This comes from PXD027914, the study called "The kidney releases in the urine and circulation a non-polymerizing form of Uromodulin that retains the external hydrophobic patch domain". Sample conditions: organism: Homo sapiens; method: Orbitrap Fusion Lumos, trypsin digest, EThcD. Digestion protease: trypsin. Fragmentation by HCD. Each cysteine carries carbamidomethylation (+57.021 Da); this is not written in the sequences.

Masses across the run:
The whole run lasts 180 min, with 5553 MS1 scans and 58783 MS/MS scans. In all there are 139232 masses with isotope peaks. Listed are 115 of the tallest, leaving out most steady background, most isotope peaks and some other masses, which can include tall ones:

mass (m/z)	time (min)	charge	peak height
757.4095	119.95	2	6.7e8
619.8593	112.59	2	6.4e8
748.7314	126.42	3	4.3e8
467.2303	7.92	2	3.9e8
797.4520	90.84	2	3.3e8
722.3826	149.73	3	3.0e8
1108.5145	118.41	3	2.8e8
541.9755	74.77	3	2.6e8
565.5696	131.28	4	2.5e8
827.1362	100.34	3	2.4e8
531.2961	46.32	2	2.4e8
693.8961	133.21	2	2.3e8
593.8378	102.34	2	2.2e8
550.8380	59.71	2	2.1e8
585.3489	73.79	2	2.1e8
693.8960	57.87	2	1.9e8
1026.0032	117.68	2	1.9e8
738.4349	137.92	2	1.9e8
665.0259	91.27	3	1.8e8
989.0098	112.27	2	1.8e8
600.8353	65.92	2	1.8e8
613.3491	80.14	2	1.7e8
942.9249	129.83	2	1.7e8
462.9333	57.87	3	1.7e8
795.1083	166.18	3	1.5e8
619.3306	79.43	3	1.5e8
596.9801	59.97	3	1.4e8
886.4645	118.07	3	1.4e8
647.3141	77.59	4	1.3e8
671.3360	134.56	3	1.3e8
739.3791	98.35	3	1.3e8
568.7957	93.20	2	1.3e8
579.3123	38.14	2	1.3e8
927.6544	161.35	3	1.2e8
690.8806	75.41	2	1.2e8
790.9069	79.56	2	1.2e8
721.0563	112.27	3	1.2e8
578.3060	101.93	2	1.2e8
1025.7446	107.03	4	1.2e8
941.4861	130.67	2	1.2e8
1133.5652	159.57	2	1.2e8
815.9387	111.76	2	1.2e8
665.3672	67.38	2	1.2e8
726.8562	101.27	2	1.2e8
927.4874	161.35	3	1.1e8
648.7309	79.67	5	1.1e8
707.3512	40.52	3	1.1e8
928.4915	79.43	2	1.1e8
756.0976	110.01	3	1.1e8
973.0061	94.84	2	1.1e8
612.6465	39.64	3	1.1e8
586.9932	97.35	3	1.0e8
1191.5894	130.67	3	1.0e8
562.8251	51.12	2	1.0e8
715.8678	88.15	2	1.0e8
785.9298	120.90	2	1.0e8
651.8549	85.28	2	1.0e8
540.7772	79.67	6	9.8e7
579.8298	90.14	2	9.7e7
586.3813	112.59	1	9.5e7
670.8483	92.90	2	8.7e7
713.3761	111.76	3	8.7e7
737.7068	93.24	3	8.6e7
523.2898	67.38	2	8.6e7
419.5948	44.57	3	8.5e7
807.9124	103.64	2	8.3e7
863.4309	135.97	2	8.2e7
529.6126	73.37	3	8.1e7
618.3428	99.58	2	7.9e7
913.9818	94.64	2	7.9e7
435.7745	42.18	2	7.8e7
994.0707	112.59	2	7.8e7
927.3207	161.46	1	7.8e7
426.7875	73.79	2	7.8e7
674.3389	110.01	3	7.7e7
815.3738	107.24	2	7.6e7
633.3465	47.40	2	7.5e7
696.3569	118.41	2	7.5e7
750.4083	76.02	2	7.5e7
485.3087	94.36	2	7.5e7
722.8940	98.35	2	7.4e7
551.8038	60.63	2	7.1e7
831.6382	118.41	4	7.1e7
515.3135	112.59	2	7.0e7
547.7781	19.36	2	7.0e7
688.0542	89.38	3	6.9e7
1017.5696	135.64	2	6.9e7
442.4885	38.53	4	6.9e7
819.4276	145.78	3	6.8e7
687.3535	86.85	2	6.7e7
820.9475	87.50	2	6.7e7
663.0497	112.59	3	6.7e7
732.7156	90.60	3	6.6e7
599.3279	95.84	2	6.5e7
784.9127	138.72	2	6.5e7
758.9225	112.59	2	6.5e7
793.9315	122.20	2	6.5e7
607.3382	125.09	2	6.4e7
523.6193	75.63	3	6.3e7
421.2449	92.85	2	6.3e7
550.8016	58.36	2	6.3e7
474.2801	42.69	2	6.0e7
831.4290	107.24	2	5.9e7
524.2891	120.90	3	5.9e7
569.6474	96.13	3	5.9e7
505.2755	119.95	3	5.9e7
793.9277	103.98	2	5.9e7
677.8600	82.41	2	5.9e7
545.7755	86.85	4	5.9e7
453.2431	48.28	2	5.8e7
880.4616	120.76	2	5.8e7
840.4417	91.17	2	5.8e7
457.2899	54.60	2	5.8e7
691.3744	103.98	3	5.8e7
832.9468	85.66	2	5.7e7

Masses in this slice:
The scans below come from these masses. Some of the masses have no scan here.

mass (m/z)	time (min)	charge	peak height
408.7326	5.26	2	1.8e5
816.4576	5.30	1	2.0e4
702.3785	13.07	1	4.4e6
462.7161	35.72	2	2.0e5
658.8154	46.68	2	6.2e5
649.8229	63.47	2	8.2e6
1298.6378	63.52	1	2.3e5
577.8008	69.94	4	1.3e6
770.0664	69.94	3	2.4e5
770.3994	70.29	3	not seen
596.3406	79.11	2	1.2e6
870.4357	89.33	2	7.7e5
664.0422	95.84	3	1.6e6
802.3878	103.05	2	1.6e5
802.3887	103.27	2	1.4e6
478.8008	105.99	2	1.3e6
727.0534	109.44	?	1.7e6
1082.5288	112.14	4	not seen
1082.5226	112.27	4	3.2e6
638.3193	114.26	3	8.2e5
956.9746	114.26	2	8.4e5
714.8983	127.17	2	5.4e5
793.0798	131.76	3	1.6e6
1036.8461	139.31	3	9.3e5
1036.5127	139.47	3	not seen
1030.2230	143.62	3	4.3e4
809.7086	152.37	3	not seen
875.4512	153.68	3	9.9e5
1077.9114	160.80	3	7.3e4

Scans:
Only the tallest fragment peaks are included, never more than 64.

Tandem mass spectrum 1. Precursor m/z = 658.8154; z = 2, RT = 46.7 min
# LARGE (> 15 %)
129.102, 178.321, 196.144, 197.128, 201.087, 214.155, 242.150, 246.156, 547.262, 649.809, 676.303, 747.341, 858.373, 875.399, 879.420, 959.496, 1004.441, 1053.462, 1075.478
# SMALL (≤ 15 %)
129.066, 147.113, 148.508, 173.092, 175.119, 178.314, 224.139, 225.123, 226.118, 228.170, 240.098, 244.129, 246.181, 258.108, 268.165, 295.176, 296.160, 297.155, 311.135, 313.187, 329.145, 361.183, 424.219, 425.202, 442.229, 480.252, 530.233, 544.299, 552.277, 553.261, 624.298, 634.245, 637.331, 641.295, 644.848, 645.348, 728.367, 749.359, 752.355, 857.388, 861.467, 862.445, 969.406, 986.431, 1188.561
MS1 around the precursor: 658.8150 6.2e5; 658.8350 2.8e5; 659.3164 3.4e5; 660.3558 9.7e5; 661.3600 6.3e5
Annotated peaks: 175.119: y1 +R | 246.156: y2 +A | 361.183: y3 +D | 547.262: y4 +W | 676.303: y5 +E | 747.341: y6 +A | 875.399: y7 +Q | 1004.441: y8 +E | 1075.478: y9 +A | 1188.561: y10 +L | 242.150: b2 +QL | 313.187: b3 +A | 442.229: b4 +E | 530.233: y4-NH3 | 857.388: y7-H2O | 858.373: y7-NH3 | 986.431: y8-H2O | 224.139: b2-H2O | 225.123: b2-NH3 | 295.176: b3-H2O | 296.160: b3-NH3 | 424.219: b4-H2O | 425.202: b4-NH3 | 552.277: b5-H2O | 553.261: b5-NH3 | 624.298: b6-NH3 | 752.355: b7-H2O | 1053.462: b9-H2O | 214.155: a2 | 649.809: parent-H2O++ | 173.092: internal AE-CO | 201.087: internal AE | 240.098: internal EQ-H2O | 258.108: internal EQ | 311.135: internal AEQ-H2O | 329.145: internal AEQ
Likeliest peptide: QLAEQAEWDAR (confidence 99%)

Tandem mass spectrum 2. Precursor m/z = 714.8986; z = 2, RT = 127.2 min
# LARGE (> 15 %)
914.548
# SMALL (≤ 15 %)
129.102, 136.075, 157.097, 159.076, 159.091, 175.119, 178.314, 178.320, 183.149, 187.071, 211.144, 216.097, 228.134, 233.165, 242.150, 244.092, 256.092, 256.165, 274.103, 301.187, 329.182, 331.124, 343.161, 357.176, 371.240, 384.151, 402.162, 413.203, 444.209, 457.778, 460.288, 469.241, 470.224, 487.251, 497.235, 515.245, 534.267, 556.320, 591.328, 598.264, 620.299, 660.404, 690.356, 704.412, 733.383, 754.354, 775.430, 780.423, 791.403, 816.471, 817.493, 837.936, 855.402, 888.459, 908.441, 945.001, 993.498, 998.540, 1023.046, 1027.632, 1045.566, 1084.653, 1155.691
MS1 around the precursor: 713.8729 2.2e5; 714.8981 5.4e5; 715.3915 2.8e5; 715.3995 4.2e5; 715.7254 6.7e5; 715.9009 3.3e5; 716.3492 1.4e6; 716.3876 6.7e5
Annotated peaks: 175.119: y1 +R | 460.288: y4 +LTA | 591.328: y5 +M | 704.412: y6 +L | 817.493: y7 +I | 914.548: y8 +P | 457.778: y8++ | 1027.632: y9 +L | 1084.653: y10 +G | 1155.691: y11 +A | 187.071: b2 +AD | 274.103: b3 +S | 402.162: b5 +AG | 515.245: b6 +L | 256.092: b3-H2O | 384.151: b5-H2O | 497.235: b6-H2O | 159.076: a2 | 487.251: a6 | 183.149: internal LP-CO | 211.144: internal LP | 216.097: internal SAG | 242.150: internal AGL | 329.182: internal SAGL | 331.124: internal DSAG
Likeliest peptide: ADSAGLPILMLTAR (confidence 99%)

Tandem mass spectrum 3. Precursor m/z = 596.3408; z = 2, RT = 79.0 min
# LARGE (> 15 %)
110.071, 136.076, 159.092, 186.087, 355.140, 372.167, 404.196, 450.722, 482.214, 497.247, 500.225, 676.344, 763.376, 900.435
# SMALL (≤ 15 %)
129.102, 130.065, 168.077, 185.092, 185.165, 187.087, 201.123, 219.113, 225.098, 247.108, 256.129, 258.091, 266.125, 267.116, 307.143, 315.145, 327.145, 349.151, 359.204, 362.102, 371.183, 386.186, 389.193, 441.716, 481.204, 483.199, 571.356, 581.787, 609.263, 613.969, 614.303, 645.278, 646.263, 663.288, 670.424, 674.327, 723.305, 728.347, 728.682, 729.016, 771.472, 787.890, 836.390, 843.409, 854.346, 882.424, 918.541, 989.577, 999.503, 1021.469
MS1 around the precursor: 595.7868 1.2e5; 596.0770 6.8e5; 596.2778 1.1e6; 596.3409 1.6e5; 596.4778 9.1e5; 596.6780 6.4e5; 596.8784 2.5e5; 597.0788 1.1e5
Annotated peaks: 359.204: y3 +PSR | 571.356: y5 +VI | 670.424: y6 +V | 771.472: y7 +T | 918.541: y8 +F | 989.577: y9 +A | 185.092: b2-H2O | 256.129: b3-H2O
Likeliest peptide: TTAFTVVIPSR (confidence 90%)

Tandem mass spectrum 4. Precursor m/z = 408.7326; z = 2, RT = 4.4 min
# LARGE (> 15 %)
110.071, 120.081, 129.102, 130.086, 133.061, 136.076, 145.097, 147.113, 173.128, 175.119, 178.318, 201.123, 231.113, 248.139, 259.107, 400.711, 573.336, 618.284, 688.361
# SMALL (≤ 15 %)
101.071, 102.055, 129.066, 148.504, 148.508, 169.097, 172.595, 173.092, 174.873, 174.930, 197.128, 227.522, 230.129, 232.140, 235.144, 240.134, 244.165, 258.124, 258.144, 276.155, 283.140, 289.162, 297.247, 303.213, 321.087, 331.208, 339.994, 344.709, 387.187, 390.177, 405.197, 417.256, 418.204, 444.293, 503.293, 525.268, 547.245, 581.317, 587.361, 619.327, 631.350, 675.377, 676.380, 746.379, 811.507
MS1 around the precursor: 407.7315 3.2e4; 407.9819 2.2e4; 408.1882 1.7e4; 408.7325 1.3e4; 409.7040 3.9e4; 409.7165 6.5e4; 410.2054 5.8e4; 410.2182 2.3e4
Annotated peaks: 175.119: y1 +R | 232.140: y2 +G | 331.208: y3 +V | 444.293: y4 +I | 573.336: y5 +E | 688.361: y6 +D | 102.055: immonium E
Likeliest peptide: KDEIVGR (confidence 90%)

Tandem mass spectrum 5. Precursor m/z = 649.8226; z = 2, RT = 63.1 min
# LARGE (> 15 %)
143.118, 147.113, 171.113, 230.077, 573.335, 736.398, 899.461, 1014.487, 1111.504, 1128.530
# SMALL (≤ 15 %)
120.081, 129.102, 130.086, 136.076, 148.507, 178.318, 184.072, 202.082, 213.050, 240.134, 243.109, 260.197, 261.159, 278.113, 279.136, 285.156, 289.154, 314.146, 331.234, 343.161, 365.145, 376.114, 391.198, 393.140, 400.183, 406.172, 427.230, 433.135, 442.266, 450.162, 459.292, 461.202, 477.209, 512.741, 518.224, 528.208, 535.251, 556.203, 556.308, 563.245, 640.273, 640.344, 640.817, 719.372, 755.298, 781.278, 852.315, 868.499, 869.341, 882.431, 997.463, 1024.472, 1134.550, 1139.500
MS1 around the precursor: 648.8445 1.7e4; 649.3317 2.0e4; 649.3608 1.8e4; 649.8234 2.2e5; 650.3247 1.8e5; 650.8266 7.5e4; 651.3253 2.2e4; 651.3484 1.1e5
Annotated peaks: 147.113: y1 +K | 260.197: y2 +L | 331.234: y3 +A | 459.292: y4 +Q | 573.335: y5 +N | 736.398: y6 +Y | 899.461: y7 +Y | 1014.487: y8 +D | 1128.530: y9 +N | 171.113: b2 +GI | 285.156: b3 +N | 400.183: b4 +D | 563.245: b5 +Y | 129.102: y1-H2O | 130.086: y1-NH3 | 442.266: y4-NH3 | 556.308: y5-NH3 | 719.372: y6-NH3 | 882.431: y7-NH3 | 997.463: y8-NH3 | 1111.504: y9-NH3 | 143.118: a2 | 535.251: a5 | 640.817: parent-H2O++ | 202.082: internal ND-CO | 230.077: internal ND | 243.109: internal NQ | 278.113: internal YN | 314.146: internal NQA | 343.161: internal IND | 393.140: internal NDY | 406.172: internal YNQ | 427.230: internal NQAL | 477.209: internal YNQA | 556.203: internal NDYY | 136.076: immonium Y
Likeliest peptide: GINDYYNQALK (confidence 99%)

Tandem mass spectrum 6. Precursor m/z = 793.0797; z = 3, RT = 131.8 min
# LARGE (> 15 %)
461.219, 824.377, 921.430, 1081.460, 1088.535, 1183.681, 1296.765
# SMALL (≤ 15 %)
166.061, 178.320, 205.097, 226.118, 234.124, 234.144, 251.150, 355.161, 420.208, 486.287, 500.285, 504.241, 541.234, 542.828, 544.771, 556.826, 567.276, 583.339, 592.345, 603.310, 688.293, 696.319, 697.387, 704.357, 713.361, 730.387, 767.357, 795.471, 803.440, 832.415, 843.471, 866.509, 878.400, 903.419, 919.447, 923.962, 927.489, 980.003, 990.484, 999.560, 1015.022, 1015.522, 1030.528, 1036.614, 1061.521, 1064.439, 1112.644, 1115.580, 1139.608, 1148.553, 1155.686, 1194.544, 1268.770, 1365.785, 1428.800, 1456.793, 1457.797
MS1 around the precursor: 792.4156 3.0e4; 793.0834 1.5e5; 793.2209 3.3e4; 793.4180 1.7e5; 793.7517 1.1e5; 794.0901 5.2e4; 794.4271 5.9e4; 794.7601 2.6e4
Annotated peaks: 234.144: y2 +SK | 420.208: y4 +GE | 567.276: y5 +F | 696.319: y6 +E | 767.357: y7 +A | 824.377: y8 +G | 921.430: y9 +P | 461.219: y9++ | 1081.460: y10 +C | 541.234: y10++ | 1194.544: y11 +L | 980.003: y18++ | 1030.528: y19++ +T | 1115.580: y21++ +GL | 205.097: b2 +FG | 803.440: b7 | 999.560: b9 +PV | 500.285: b9++ | 1112.644: b10 +L | 556.826: b10++ | 1183.681: b11 +A | 592.345: b11++ | 1296.765: b12 +L | 1456.793: b13 +C | 903.419: y9-H2O | 1064.439: y10-NH3 | 583.339: b11-H2O++ | 1155.686: a11 | 1268.770: a12 | 1428.800: a13 | 226.118: internal PGA | 355.161: internal PGAE | 1457.797: b13 M+1
Likeliest peptide: FGLTLDRPVLALCPGAEFGESK (confidence 99%)
Likely also present: QLFGGQVLGQSLSAASQTVEEAR (3+, m/z 792.74): 504.241: y4 | 603.310: y5 | 704.357: y6 | 730.387: b7 | 832.415: y7 | 843.471: b8 | 919.447: y8 | 990.484: y9 | 1061.521: y10 | 1148.553: y11

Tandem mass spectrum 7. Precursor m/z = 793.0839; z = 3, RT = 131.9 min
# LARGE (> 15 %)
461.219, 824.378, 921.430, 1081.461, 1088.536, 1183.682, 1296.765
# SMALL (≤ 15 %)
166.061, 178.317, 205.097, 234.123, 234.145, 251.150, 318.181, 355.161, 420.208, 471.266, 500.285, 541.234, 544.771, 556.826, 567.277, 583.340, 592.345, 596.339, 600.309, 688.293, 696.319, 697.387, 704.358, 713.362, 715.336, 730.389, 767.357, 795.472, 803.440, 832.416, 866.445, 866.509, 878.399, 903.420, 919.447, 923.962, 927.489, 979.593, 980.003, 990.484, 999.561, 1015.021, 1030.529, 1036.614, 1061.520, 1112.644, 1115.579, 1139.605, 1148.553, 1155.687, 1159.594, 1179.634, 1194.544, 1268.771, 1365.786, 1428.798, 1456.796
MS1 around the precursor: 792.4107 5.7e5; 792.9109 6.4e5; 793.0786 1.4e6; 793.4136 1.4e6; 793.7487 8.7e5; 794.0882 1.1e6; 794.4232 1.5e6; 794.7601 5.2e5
Same precursor as scan 6 and at about the same time. The peaks in common include that scan's y9, y9++, y10, y10++, y11, y18++, y19++ and y21++.
Annotated peaks: 234.145: y2 +SK | 420.208: y4 +GE | 567.277: y5 +F | 696.319: y6 +E | 767.357: y7 +A | 824.378: y8 +G | 921.430: y9 +P | 461.219: y9++ | 1081.461: y10 +C | 541.234: y10++ | 1194.544: y11 +L | 980.003: y18++ | 1030.529: y19++ +T | 1115.579: y21++ +GL | 205.097: b2 +FG | 318.181: b3 +L | 803.440: b7 | 999.561: b9 +PV | 500.285: b9++ | 1112.644: b10 +L | 556.826: b10++ | 1183.682: b11 +A | 592.345: b11++ | 1296.765: b12 +L | 1456.796: b13 +C | 903.420: y9-H2O | 583.340: b11-H2O++ | 1155.687: a11 | 1268.771: a12 | 1428.798: a13 | 355.161: internal PGAE
Likeliest peptide: FGLTLDRPVLALCPGAEFGESK (confidence 90%)
Likely also present: QLFGGQVLGQSLSAASQTVEEAR (3+, m/z 792.74): 704.358: y6 | 730.389: b7 | 832.416: y7 | 919.447: y8 | 990.484: y9 | 1061.520: y10 | 1148.553: y11

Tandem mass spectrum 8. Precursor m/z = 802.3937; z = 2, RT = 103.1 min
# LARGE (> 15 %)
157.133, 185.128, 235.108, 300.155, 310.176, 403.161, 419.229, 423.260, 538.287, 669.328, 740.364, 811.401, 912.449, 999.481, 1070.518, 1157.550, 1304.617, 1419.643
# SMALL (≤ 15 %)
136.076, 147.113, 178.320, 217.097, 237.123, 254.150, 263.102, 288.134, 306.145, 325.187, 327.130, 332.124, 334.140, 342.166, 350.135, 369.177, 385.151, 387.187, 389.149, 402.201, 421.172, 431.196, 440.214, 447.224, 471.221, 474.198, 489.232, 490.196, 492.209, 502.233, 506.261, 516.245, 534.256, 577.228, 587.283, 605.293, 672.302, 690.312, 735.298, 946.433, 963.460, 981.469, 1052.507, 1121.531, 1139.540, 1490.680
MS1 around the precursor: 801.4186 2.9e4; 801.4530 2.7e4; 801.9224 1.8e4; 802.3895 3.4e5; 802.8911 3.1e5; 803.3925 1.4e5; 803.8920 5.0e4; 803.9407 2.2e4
Annotated peaks: 147.113: y1 +K | 310.176: y2 +Y | 423.260: y3 +L | 538.287: y4 +D | 669.328: y5 +M | 740.364: y6 +A | 811.401: y7 +A | 912.449: y8 +T | 999.481: y9 +S | 1070.518: y10 +A | 1157.550: y11 +S | 1304.617: y12 +F | 1419.643: y13 +D | 1490.680: y14 +A | 185.128: b2 +LA | 300.155: b3 +D | 447.224: b4 +F | 534.256: b5 +S | 605.293: b6 +A | 981.469: y9-H2O | 1052.507: y10-H2O | 1139.540: y11-H2O | 516.245: b5-H2O | 587.283: b6-H2O | 157.133: a2 | 419.229: a4 | 506.261: a5 | 217.097: internal FS-H2O | 235.108: internal FS | 263.102: internal DF | 288.134: internal FSA-H2O | 306.145: internal FSA | 332.124: internal DFS-H2O | 334.140: internal ADF | 350.135: internal DFS | 389.149: internal AAMD | 421.172: internal ADFS | 431.196: internal AMDL | 136.076: immonium Y
Likeliest peptide: LADFSASTAAMDLYK (confidence 90%)

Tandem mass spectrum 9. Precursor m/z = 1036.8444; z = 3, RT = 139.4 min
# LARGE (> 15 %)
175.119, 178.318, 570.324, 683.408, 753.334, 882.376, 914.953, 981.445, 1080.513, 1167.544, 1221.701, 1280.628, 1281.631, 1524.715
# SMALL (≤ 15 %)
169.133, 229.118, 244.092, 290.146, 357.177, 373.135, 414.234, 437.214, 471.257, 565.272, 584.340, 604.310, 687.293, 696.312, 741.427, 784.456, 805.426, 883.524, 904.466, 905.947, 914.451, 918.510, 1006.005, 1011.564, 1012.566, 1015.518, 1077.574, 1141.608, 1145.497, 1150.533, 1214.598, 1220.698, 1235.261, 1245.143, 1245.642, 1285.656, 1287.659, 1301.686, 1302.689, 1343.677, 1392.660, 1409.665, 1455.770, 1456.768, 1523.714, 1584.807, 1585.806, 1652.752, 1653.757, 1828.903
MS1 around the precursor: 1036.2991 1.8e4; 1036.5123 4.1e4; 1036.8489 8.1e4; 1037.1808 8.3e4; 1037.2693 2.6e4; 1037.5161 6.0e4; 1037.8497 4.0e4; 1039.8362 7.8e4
Annotated peaks: 175.119: y1 +R | 290.146: y2 +D | 437.214: y3 +F | 565.272: y4 +Q | 696.312: y5 +M | 753.334: y6 +G | 882.376: y7 +E | 981.445: y8 +V | 1080.513: y9 +V | 1167.544: y10 +S | 1280.628: y11 +L | 1409.665: y12 +E | 1523.714: y13 +N | 1652.752: y14 +E | 414.234: b4 | 471.257: b5 +G | 570.324: b6 +V | 683.408: b7 +I | 784.456: b8 +T | 883.524: b9 +V | 1012.566: b10 +E | 1141.608: b11 +E | 1285.656: b13 +GS | 1455.770: b15 +GL | 1584.807: b16 +E | 914.451: b18++ +NE | 1006.005: b20-NH3++ | 229.118: internal VE | 244.092: internal EN | 357.177: internal LEN | 373.135: internal ENE | 914.953: b18++ M+1 | 1281.631: y11 M+1 | 1456.768: b15 M+1 | 1524.715: y13 M+1 | 1585.806: b16 M+1 | 1653.757: y14 M+1
Likeliest peptide: VGKEGVITVEEGSGLENELSVVEGMQFDR with an M+1 precursor (confidence 90%)

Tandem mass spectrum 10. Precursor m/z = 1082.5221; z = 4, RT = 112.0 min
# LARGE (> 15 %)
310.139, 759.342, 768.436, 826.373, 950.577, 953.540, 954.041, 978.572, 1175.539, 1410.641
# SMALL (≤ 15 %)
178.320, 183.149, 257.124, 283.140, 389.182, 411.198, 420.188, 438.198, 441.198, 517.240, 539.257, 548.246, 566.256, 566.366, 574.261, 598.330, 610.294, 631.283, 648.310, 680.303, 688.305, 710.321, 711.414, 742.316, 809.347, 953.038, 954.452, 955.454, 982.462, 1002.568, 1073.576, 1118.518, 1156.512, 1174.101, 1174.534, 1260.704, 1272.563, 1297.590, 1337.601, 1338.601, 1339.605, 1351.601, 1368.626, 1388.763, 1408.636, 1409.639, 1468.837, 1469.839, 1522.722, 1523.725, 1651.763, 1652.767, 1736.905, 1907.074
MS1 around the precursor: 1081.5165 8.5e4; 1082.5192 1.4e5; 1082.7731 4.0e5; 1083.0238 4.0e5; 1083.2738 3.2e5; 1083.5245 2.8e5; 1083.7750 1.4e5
Annotated peaks: 310.139: y2 +YQ | 438.198: y3 +Q | 566.256: y4 +Q | 826.373: y6 +PY | 1272.563: y10 | 598.330: b5 | 711.414: b6 +L | 768.436: b7 +G | 978.572: b9 +PI | 1260.704: b12 +PGQ | 1388.763: b13 +Q | 1736.905: b16 +YGQ | 420.188: y3-H2O | 548.246: y4-H2O | 809.347: y6-NH3 | 950.577: a9 | 283.140: internal PGQ | 389.182: internal PYQ | 411.198: internal PGQQ | 517.240: internal PYQQ | 539.257: internal PGQQQ | 574.261: internal PGQQY | 610.294: internal PGQQQA | 631.283: internal PGQQYG | 680.303: internal PYQQY | 710.321: internal PQQNNQ
Likeliest peptide: RVEVNLGPIPGQQYGQPGQQQAPQQNNQFQGNPYQQYQ (confidence 90%)

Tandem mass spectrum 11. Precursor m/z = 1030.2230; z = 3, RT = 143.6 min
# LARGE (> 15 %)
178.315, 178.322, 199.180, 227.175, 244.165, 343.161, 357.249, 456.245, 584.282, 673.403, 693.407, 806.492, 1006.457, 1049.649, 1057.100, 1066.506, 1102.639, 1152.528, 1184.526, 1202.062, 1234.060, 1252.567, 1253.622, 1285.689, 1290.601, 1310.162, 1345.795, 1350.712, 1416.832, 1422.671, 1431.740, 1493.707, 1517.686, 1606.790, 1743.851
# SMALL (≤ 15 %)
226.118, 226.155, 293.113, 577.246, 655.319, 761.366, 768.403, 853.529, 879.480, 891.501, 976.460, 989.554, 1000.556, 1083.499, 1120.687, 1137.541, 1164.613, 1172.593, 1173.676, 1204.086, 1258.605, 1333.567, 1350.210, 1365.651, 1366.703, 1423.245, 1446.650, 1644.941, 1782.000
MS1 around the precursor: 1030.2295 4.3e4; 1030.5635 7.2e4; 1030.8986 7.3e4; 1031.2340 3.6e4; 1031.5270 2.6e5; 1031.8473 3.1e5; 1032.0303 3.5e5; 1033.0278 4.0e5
Annotated peaks: 244.165: y2 +PK | 357.249: y3 +I | 853.529: y7 | 1049.649: y9 +PV | 1120.687: y10 +A | 1345.795: y12 +PQ | 673.403: y12++ | 1416.832: y13 +A | 1644.941: y15 +DI | 1782.000: y16 +H | 891.501: y16++ | 1000.556: y18++ +AF | 1057.100: y19++ +L | 1285.689: y23++ | 1350.210: y24++ +E | 1431.740: y25++ +Y | 227.175: b2 +II | 976.460: b8 | 1743.851: b15 | 1366.703: b24++ | 1423.245: b25++ +I | 226.155: y2-H2O | 199.180: a2 | 226.118: internal PQ | 293.113: internal YE | 343.161: internal DQV | 456.245: internal DQVL | 693.407: internal PVHFLV | 1350.712: y24++ M+1
Likeliest peptide: IIYEDDQVLAFHDIAPQAPVHFLVIPK (confidence 99%)

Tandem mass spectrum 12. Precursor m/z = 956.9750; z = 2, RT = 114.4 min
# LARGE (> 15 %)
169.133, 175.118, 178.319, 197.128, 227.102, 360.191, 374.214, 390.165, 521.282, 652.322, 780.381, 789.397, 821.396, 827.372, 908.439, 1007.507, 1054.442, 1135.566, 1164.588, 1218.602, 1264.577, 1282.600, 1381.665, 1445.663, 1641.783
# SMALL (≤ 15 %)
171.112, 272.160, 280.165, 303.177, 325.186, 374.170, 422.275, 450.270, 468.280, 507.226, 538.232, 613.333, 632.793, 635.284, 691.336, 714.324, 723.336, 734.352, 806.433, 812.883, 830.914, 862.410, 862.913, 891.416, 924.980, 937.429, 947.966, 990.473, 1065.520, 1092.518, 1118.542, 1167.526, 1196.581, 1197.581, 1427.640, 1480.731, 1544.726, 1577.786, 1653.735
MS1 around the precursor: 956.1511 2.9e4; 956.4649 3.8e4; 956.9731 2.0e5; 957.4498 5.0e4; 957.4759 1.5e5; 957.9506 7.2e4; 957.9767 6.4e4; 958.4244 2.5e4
Annotated peaks: 175.118: y1 +R | 303.177: y2 +Q | 374.214: y3 +A | 521.282: y4 +F | 652.322: y5 +M | 780.381: y6 +Q | 908.439: y7 +Q | 1007.507: y8 +V | 1135.566: y9 +Q | 1282.600: y10 +M(+15.99) | 1445.663: y11 +Y | 723.336: y11++ | 1544.726: y12 +V | 1641.783: y13 +P | 821.396: y13++ | 171.112: b2 +LG | 272.160: b3 +T | 468.280: b5 +PV | 891.416: y7-NH3 | 990.473: y8-NH3 | 1118.542: y9-NH3 | 1218.602: y10-CH4SO | 1381.665: y11-CH4SO | 691.336: y11-CH4SO++ | 1480.731: y12-CH4SO | 1577.786: y13-CH4SO | 789.397: y13-CH4SO++ | 812.883: y13-NH3++ | 862.913: y14-H2O++ | 450.270: b5-H2O | 613.333: b6-H2O | 947.966: parent-H2O++ | 169.133: internal PV-CO | 197.128: internal PV | 360.191: internal PVY | 507.226: internal PVYM(+15.99) | 538.232: internal VYM(+15.99)Q | 635.284: internal PVYM(+15.99)Q | 734.352: internal PVYM(+15.99)QV
Likeliest peptide: LGTPVYM(+15.99)QVQQMFAQR (confidence 99%)

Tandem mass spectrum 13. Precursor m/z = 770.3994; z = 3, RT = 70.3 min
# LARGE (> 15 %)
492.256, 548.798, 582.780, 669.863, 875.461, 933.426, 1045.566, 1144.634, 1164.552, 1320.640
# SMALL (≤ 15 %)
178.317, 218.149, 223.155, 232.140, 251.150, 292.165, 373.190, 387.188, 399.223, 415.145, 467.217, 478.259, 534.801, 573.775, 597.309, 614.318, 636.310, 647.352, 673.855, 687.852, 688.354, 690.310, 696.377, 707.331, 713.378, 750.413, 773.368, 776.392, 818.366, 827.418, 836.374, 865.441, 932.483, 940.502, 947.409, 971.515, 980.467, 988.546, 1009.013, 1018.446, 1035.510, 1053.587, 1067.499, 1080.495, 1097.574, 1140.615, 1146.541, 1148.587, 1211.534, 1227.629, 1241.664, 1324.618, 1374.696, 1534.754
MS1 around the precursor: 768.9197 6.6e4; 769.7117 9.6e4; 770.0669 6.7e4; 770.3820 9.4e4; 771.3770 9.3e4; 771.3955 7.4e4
Annotated peaks: 218.149: y2 +AK | 750.413: y6 | 865.441: y7 +D | 980.467: y8 +D | 1067.499: y9 +S | 1164.552: y10 +P | 582.780: y10++ | 1320.640: y12 +GV | 1009.013: y19++ | 292.165: b2 +YK | 647.352: b6 | 776.392: b7 +E | 875.461: b8 +V | 988.546: b9 +I | 1045.566: b10 +G | 1144.634: b11 +V | 1146.541: y10-H2O | 573.775: y10-H2O++ | 971.515: b9-NH3 | 713.378: b14-H2O++ | 399.223: internal GLEV | 415.145: internal PSDD | 690.310: internal PSDDFK
Likeliest peptide: YKGQGLEVIGVPSDDFKQEAK with an M+1 precursor (confidence 99%)

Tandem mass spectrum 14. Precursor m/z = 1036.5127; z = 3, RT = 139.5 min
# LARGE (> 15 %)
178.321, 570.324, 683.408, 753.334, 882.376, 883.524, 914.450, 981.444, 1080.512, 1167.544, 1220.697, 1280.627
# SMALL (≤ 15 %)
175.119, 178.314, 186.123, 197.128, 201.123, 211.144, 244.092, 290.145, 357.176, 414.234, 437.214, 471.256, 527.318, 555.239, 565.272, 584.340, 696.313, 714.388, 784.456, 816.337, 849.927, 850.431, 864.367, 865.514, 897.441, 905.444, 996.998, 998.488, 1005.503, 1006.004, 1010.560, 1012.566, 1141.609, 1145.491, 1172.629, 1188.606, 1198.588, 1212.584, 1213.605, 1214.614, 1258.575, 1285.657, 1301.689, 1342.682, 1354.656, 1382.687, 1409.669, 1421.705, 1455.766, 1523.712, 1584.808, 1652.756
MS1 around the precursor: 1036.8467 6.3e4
Annotated peaks: 175.119: y1 +R | 290.145: y2 +D | 437.214: y3 +F | 565.272: y4 +Q | 696.313: y5 +M | 753.334: y6 +G | 882.376: y7 +E | 981.444: y8 +V | 1080.512: y9 +V | 1167.544: y10 +S | 1280.627: y11 +L | 1409.669: y12 +E | 1523.712: y13 +N | 1652.756: y14 +E | 414.234: b4 | 471.256: b5 +G | 570.324: b6 +V | 683.408: b7 +I | 784.456: b8 +T | 883.524: b9 +V | 1012.566: b10 +E | 1141.609: b11 +E | 1285.657: b13 +GS | 1342.682: b14 +G | 1455.766: b15 +L | 1584.808: b16 +E | 849.927: b17++ +N | 914.450: b18++ +E | 864.367: y7-H2O | 865.514: b9-H2O | 905.444: b18-H2O++ | 1005.503: b20-H2O++ | 1006.004: b20-NH3++ | 186.123: internal GK | 201.123: internal TV | 244.092: internal EN | 357.176: internal LEN | 850.431: b17++ M+1
Likeliest peptide: VGKEGVITVEEGSGLENELSVVEGMQFDR (confidence 99%)
Likely also present: MVAGTTHLYTLLPIIEAADVTGHDAAEVAK (3+, m/z 1036.54): 897.441: y9 | 998.488: y10 | 1188.606: b11 | 1212.584: y12 | 1301.689: b12 | 1354.656: y14

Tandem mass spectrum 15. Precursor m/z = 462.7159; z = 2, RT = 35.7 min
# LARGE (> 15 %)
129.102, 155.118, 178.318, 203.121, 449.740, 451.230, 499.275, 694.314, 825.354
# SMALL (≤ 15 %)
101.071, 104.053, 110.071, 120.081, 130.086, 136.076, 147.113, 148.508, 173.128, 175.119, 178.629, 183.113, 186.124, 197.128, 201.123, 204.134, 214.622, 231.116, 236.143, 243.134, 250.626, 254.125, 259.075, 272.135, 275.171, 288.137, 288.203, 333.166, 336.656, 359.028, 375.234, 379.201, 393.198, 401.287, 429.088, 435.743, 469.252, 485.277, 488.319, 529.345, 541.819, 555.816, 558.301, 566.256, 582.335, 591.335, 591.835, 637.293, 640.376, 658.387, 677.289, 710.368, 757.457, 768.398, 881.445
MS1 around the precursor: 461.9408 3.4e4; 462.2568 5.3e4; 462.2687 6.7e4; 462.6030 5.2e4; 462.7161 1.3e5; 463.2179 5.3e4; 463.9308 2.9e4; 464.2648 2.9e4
Annotated peaks: 175.119: y1 +R | 451.230: y3 +FE | 566.256: y4 +D | 637.293: y5 +A | 694.314: y6 +G | 825.354: y7 +M | 231.116: b2 +VM | 288.137: b3 +G | 677.289: y6-NH3 | 203.121: a2 | 104.053: immonium M | 120.081: immonium F
Likeliest peptide: VMGADFER (confidence 99%)
Likely also present: GGKEQQVEQILR (3+, m/z 462.26): 288.203: y2 | 401.287: y3 | 529.345: y4 | 658.387: y5 | 757.457: y6

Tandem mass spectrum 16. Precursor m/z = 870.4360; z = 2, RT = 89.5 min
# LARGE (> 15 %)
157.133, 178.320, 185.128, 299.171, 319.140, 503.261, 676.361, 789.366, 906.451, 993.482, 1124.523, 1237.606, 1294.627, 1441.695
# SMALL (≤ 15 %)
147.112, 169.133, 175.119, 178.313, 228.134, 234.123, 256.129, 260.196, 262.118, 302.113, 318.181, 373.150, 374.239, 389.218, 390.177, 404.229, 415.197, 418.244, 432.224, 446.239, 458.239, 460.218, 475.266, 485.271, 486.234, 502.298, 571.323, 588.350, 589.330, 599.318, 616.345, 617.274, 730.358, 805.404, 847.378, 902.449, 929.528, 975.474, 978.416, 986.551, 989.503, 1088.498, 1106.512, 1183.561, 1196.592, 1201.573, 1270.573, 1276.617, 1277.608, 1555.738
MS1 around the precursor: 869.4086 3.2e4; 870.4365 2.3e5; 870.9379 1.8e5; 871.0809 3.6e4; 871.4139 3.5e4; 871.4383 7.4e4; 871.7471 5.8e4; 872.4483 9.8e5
Annotated peaks: 147.112: y1 +K | 260.196: y2 +L | 374.239: y3 +N | 502.298: y4 +Q | 589.330: y5 +S | 676.361: y6 +S | 805.404: y7 +E | 906.451: y8 +T | 993.482: y9 +S | 1124.523: y10 +M | 1237.606: y11 +I | 1294.627: y12 +G | 1441.695: y13 +F | 1555.738: y14 +N | 185.128: b2 +AI | 299.171: b3 +N | 446.239: b4 +F | 503.261: b5 +G | 616.345: b6 +I | 485.271: y4-NH3 | 571.323: y5-H2O | 975.474: y9-H2O | 1106.512: y10-H2O | 1276.617: y12-H2O | 1277.608: y12-NH3 | 486.234: b5-NH3 | 599.318: b6-NH3 | 730.358: b7-NH3 | 157.133: a2 | 418.244: a4 | 475.266: a5 | 588.350: a6 | 228.134: internal IN | 234.123: internal NF-CO | 262.118: internal NF | 318.181: internal FGI | 319.140: internal NFG | 432.224: internal INFG
Likeliest peptide: AINFGIMSTESSQNLK (confidence 99%)

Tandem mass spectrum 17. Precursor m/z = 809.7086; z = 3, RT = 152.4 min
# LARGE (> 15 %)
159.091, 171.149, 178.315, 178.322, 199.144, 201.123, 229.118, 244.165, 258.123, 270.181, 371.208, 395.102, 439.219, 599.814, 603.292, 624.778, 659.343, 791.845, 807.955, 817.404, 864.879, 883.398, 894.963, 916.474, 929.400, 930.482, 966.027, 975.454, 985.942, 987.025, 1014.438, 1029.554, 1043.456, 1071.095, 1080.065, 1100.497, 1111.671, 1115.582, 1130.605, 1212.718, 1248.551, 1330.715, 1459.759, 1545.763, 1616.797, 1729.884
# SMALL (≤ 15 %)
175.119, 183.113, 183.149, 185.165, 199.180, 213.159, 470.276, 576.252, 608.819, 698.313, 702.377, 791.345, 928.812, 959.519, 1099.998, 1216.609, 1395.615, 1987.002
Annotated peaks: 175.119: y1 +R | 883.398: y7 | 1014.438: y8 +M | 576.252: y9++ +H | 1248.551: y10 +P | 624.778: y10++ | 1395.615: y11 +F | 698.313: y11++ | 791.345: y13++ +GE | 864.879: y14++ +F | 929.400: y15++ +E | 985.942: y16++ +L | 1043.456: y17++ +D | 1099.998: y18++ +L | 229.118: b2 +EV | 439.219: b4-H2O | 201.123: a2 | 791.845: y13++ M+1 | 1100.497: y18++ M+1
Likeliest peptide: EVLDLEFGEFPHMTFEEAMR (confidence 99%)
Likely also present: VVAWLASEIESLTLVDTNKDPK (3+, m/z 810.10): 199.144: b2 | 244.165: y2 | 270.181: b3 | 702.377: y6 | 817.404: y7 | 916.474: y8 | 1029.554: y9 | 1130.605: y10 | 1330.715: y12 | 1459.759: y13

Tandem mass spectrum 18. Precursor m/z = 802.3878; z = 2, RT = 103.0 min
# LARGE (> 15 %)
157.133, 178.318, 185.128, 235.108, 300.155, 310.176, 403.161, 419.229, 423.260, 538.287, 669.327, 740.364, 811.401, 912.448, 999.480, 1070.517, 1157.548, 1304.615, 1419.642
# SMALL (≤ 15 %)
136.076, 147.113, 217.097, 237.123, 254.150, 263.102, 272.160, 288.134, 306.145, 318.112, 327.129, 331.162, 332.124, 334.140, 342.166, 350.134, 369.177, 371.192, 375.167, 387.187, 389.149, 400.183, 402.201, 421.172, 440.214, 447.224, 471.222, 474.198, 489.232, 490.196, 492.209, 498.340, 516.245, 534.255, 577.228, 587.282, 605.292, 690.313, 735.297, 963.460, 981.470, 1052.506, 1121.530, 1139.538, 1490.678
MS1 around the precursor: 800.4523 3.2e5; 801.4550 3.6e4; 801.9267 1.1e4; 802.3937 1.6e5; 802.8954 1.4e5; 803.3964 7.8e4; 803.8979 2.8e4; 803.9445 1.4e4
The same precursor as scan 8 and at about the same time. The peaks in common include that scan's y7, y8, y9, y10, y11, y12, y13 and y14.
Annotated peaks: 147.113: y1 +K | 310.176: y2 +Y | 423.260: y3 +L | 538.287: y4 +D | 669.327: y5 +M | 740.364: y6 +A | 811.401: y7 +A | 912.448: y8 +T | 999.480: y9 +S | 1070.517: y10 +A | 1157.548: y11 +S | 1304.615: y12 +F | 1419.642: y13 +D | 1490.678: y14 +A | 185.128: b2 +LA | 300.155: b3 +D | 447.224: b4 +F | 534.255: b5 +S | 605.292: b6 +A | 981.470: y9-H2O | 1052.506: y10-H2O | 1139.538: y11-H2O | 516.245: b5-H2O | 587.282: b6-H2O | 157.133: a2 | 272.160: a3 | 419.229: a4 | 217.097: internal FS-H2O | 235.108: internal FS | 263.102: internal DF | 288.134: internal FSA-H2O | 306.145: internal FSA | 318.112: internal AMD | 331.162: internal ASTA | 332.124: internal DFS-H2O | 334.140: internal ADF | 350.134: internal DFS | 375.167: internal TAAM | 389.149: internal AAMD | 421.172: internal ADFS | 136.076: immonium Y
Likeliest peptide: LADFSASTAAMDLYK (confidence 99%)

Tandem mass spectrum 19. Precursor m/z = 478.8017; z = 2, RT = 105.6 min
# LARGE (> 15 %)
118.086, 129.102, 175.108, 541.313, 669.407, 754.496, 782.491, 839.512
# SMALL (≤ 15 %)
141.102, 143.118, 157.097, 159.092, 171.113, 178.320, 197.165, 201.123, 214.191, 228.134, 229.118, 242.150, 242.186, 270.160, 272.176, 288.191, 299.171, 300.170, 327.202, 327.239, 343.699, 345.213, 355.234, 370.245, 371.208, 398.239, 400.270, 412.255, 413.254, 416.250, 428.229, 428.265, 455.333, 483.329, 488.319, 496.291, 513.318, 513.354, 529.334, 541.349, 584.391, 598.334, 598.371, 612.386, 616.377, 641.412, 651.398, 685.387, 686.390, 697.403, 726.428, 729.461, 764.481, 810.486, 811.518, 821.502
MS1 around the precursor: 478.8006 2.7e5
Annotated peaks: 118.086: y1 +V | 175.108: y2 +G | 288.191: y3 +L | 345.213: y4 +G | 416.250: y5 +A | 529.334: y6 +L | 242.186: b2 +KI | 428.265: b3 +W | 541.349: b4 +L | 612.386: b5 +A | 669.407: b6 +G | 782.491: b7 +L | 839.512: b8 +G | 157.097: y2-H2O | 327.202: y4-H2O | 651.398: b6-H2O | 764.481: b7-H2O | 821.502: b8-H2O | 214.191: a2 | 400.270: a3 | 513.354: a4 | 584.391: a5 | 641.412: a6 | 754.496: a7 | 811.518: a8 | 143.118: internal GL-CO | 171.113: internal GL | 228.134: internal GLG | 242.150: internal LAG | 272.176: internal IW-CO | 299.171: internal AGLG | 300.170: internal IW | 355.234: internal LAGL | 371.208: internal WLA | 413.254: internal IWL | 428.229: internal WLAG | 159.092: immonium W
Likeliest peptide: KIWLAGLGV (confidence 99%)

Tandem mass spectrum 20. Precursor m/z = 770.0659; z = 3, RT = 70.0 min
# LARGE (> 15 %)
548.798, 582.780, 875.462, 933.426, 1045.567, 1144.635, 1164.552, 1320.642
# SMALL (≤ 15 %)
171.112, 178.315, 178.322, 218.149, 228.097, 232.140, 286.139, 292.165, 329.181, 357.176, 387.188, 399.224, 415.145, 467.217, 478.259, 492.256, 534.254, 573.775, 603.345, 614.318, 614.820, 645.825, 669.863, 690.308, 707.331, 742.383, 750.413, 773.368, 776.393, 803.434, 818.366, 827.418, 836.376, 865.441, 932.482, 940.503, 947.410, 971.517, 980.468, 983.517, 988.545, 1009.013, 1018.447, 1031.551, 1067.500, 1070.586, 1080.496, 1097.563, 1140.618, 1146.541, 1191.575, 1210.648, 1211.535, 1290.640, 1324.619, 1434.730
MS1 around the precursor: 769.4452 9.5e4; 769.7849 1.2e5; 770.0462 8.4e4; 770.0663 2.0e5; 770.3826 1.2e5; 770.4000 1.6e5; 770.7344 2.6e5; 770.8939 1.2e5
Annotated peaks: 218.149: y2 +AK | 603.345: y5 +KQE | 750.413: y6 +F | 865.441: y7 +D | 980.468: y8 +D | 1067.500: y9 +S | 534.254: y9++ | 1164.552: y10 +P | 582.780: y10++ | 1320.642: y12 +GV | 1009.013: y19++ | 292.165: b2 +YK | 776.393: b7 | 875.462: b8 +V | 988.545: b9 +I | 1045.567: b10 +G | 1144.635: b11 +V | 329.181: y3-H2O | 1146.541: y10-H2O | 573.775: y10-H2O++ | 971.517: b9-NH3 | 171.112: internal GL | 399.224: internal GLEV | 415.145: internal PSDD | 690.308: internal PSDDFK
Likeliest peptide: YKGQGLEVIGVPSDDFKQEAK (confidence 99%)

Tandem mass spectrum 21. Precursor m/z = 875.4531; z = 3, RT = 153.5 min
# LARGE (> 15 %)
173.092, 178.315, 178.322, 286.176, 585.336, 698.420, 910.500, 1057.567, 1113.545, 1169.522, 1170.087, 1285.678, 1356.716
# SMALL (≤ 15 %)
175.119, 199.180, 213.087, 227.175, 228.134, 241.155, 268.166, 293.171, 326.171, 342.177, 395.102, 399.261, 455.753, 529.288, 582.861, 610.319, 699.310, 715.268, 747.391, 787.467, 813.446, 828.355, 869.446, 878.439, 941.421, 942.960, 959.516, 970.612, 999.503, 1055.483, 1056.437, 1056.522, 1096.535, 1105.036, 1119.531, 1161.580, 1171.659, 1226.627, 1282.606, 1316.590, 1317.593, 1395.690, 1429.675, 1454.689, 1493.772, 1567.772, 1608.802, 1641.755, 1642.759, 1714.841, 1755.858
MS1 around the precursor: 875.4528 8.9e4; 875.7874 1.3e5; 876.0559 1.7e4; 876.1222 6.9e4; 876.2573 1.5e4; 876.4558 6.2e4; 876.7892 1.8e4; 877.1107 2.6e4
Annotated peaks: 175.119: y1 +R | 585.336: y5 | 293.171: y5++ | 698.420: y6 +L | 813.446: y7 +D | 910.500: y8 +P | 455.753: y8++ | 1057.567: y9 +F | 529.288: y9++ | 1285.678: y11 +DI | 1356.716: y12 +A | 1493.772: y13 +H | 747.391: y13++ | 1608.802: y14 +D | 1755.858: y15 +F | 878.439: y15++ | 942.960: y16++ +E | 999.503: y17++ +L | 1056.522: y18++ +N | 1113.545: y19++ +N | 1170.087: y20++ +L | 1226.627: y21++ +I | 173.092: b2 +TA | 286.176: b3 +I | 399.261: b4 +L | 1454.689: b13 | 1567.772: b14 +I | 1714.841: b15 +F | 1105.036: y19-NH3++ | 1161.580: y20-NH3++ | 268.166: b3-H2O | 610.319: b6-NH3 | 869.446: parent-H2O+++ | 199.180: internal IL-CO | 213.087: internal PD | 227.175: internal IL | 228.134: internal LN | 326.171: internal PDL | 342.177: internal LNN
Likeliest peptide: TAILNNLEFDHADIFPDLPAIER (confidence 99%)

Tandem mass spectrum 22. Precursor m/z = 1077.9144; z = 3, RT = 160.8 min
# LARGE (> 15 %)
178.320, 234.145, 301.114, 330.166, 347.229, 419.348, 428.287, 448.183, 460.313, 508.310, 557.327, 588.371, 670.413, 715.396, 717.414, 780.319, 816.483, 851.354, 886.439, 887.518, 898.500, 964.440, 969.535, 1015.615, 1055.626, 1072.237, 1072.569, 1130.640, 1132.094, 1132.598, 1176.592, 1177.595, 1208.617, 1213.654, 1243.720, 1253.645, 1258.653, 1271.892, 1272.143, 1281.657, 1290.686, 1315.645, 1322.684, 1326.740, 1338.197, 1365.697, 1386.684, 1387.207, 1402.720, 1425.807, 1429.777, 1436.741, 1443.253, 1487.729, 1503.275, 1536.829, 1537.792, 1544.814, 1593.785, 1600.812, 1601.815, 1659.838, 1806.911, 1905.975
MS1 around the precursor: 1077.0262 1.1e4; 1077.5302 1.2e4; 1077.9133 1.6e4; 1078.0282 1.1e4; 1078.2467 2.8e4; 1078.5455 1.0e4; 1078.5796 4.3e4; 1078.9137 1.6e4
Annotated peaks: 234.145: y2 +SK | 347.229: y3 +I | 460.313: y4 +I | 588.371: y6 +GA | 717.414: y7 +E | 816.483: y8 +V | 887.518: y9 +A | 1015.615: y10 +K | 508.310: y10++ | 1130.640: y11 +D | 1243.720: y12 +L | 1429.777: y14 +AD | 715.396: y14++ | 1544.814: y15 +D | 1659.838: y16 +D | 1806.911: y17 +F | 1905.975: y18 +V | 1132.094: y21++ +PFI | 1281.657: y25++ | 1338.197: y26++ +L | 1402.720: y27++ +E | 428.287: b4 | 557.327: b5 +E | 670.413: b6 +L | 898.500: b9 +GGN | 969.535: b10 +A | 1213.654: b12 +PF | 1326.740: b13 +I | 1425.807: b14 +V | 1208.617: b23++ | 1322.684: b25++ +VE | 1443.253: b28++ +GAI | 1072.237: parent-NH3+++ | 330.166: internal SLE | 1072.569: parent-NH3+++ M+1 | 1132.598: y21++ M+1
Likeliest peptide: KVSLELGGNAPFIVFDDADLDKAVEGAIISK (confidence 99%)

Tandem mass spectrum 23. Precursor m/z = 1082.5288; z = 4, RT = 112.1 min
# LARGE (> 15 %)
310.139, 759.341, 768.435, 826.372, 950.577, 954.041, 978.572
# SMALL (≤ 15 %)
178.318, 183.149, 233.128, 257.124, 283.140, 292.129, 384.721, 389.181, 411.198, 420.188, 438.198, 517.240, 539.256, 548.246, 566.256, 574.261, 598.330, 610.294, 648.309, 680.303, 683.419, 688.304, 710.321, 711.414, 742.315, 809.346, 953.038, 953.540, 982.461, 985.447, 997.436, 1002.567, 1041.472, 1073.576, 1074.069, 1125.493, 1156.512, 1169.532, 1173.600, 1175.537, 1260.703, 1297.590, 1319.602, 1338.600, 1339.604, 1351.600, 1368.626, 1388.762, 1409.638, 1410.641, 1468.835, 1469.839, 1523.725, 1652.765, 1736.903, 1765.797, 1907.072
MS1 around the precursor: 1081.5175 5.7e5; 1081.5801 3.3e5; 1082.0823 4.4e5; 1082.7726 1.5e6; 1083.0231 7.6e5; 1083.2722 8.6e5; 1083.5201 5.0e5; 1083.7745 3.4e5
Same precursor as scan 10 and at about the same time. The peaks in common include that scan's b9, b12, b13, b16, y2, y3, y4 and y6.
Annotated peaks: 310.139: y2 +YQ | 438.198: y3 +Q | 566.256: y4 +Q | 826.372: y6 +PY | 997.436: y8 +GN | 1125.493: y9 +Q | 598.330: b5 | 711.414: b6 +L | 768.435: b7 +G | 384.721: b7++ | 978.572: b9 +PI | 1260.703: b12 +PGQ | 1388.762: b13 +Q | 1736.903: b16 +YGQ | 1173.600: b22++ | 292.129: y2-H2O | 420.188: y3-H2O | 548.246: y4-H2O | 809.346: y6-NH3 | 683.419: a6 | 950.577: a9 | 257.124: internal QQ | 283.140: internal PGQ | 389.181: internal PYQ | 411.198: internal PGQQ | 517.240: internal PYQQ | 539.256: internal PGQQQ | 574.261: internal PGQQY | 610.294: internal PGQQQA | 680.303: internal PYQQY | 710.321: internal PQQNNQ
Likeliest peptide: RVEVNLGPIPGQQYGQPGQQQAPQQNNQFQGNPYQQYQ (confidence 90%)

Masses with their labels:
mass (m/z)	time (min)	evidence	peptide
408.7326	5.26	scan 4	KDEIVGR
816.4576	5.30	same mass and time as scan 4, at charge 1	KDEIVGR
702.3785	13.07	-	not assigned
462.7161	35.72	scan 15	VMGADFER
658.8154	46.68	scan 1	QLAEQAEWDAR
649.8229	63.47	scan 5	GINDYYNQALK
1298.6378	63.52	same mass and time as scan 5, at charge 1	GINDYYNQALK
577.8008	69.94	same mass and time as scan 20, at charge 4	YKGQGLEVIGVPSDDFKQEAK
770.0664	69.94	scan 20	YKGQGLEVIGVPSDDFKQEAK
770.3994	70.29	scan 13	YKGQGLEVIGVPSDDFKQEAK with an M+1 precursor
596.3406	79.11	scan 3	TTAFTVVIPSR
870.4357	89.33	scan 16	AINFGIMSTESSQNLK
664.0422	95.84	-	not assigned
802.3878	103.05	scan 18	LADFSASTAAMDLYK
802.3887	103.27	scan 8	LADFSASTAAMDLYK
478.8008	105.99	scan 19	KIWLAGLGV
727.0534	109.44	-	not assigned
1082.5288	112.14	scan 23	RVEVNLGPIPGQQYGQPGQQQAPQQNNQFQGNPYQQYQ
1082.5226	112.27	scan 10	RVEVNLGPIPGQQYGQPGQQQAPQQNNQFQGNPYQQYQ
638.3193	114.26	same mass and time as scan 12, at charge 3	LGTPVYM(+15.99)QVQQMFAQR
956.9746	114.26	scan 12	LGTPVYM(+15.99)QVQQMFAQR
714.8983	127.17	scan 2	ADSAGLPILMLTAR
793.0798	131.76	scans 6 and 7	FGLTLDRPVLALCPGAEFGESK
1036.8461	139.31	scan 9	VGKEGVITVEEGSGLENELSVVEGMQFDR with an M+1 precursor
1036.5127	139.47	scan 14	VGKEGVITVEEGSGLENELSVVEGMQFDR
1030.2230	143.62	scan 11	IIYEDDQVLAFHDIAPQAPVHFLVIPK
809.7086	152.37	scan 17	EVLDLEFGEFPHMTFEEAMR
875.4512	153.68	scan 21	TAILNNLEFDHADIFPDLPAIER
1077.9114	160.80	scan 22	KVSLELGGNAPFIVFDDADLDKAVEGAIISK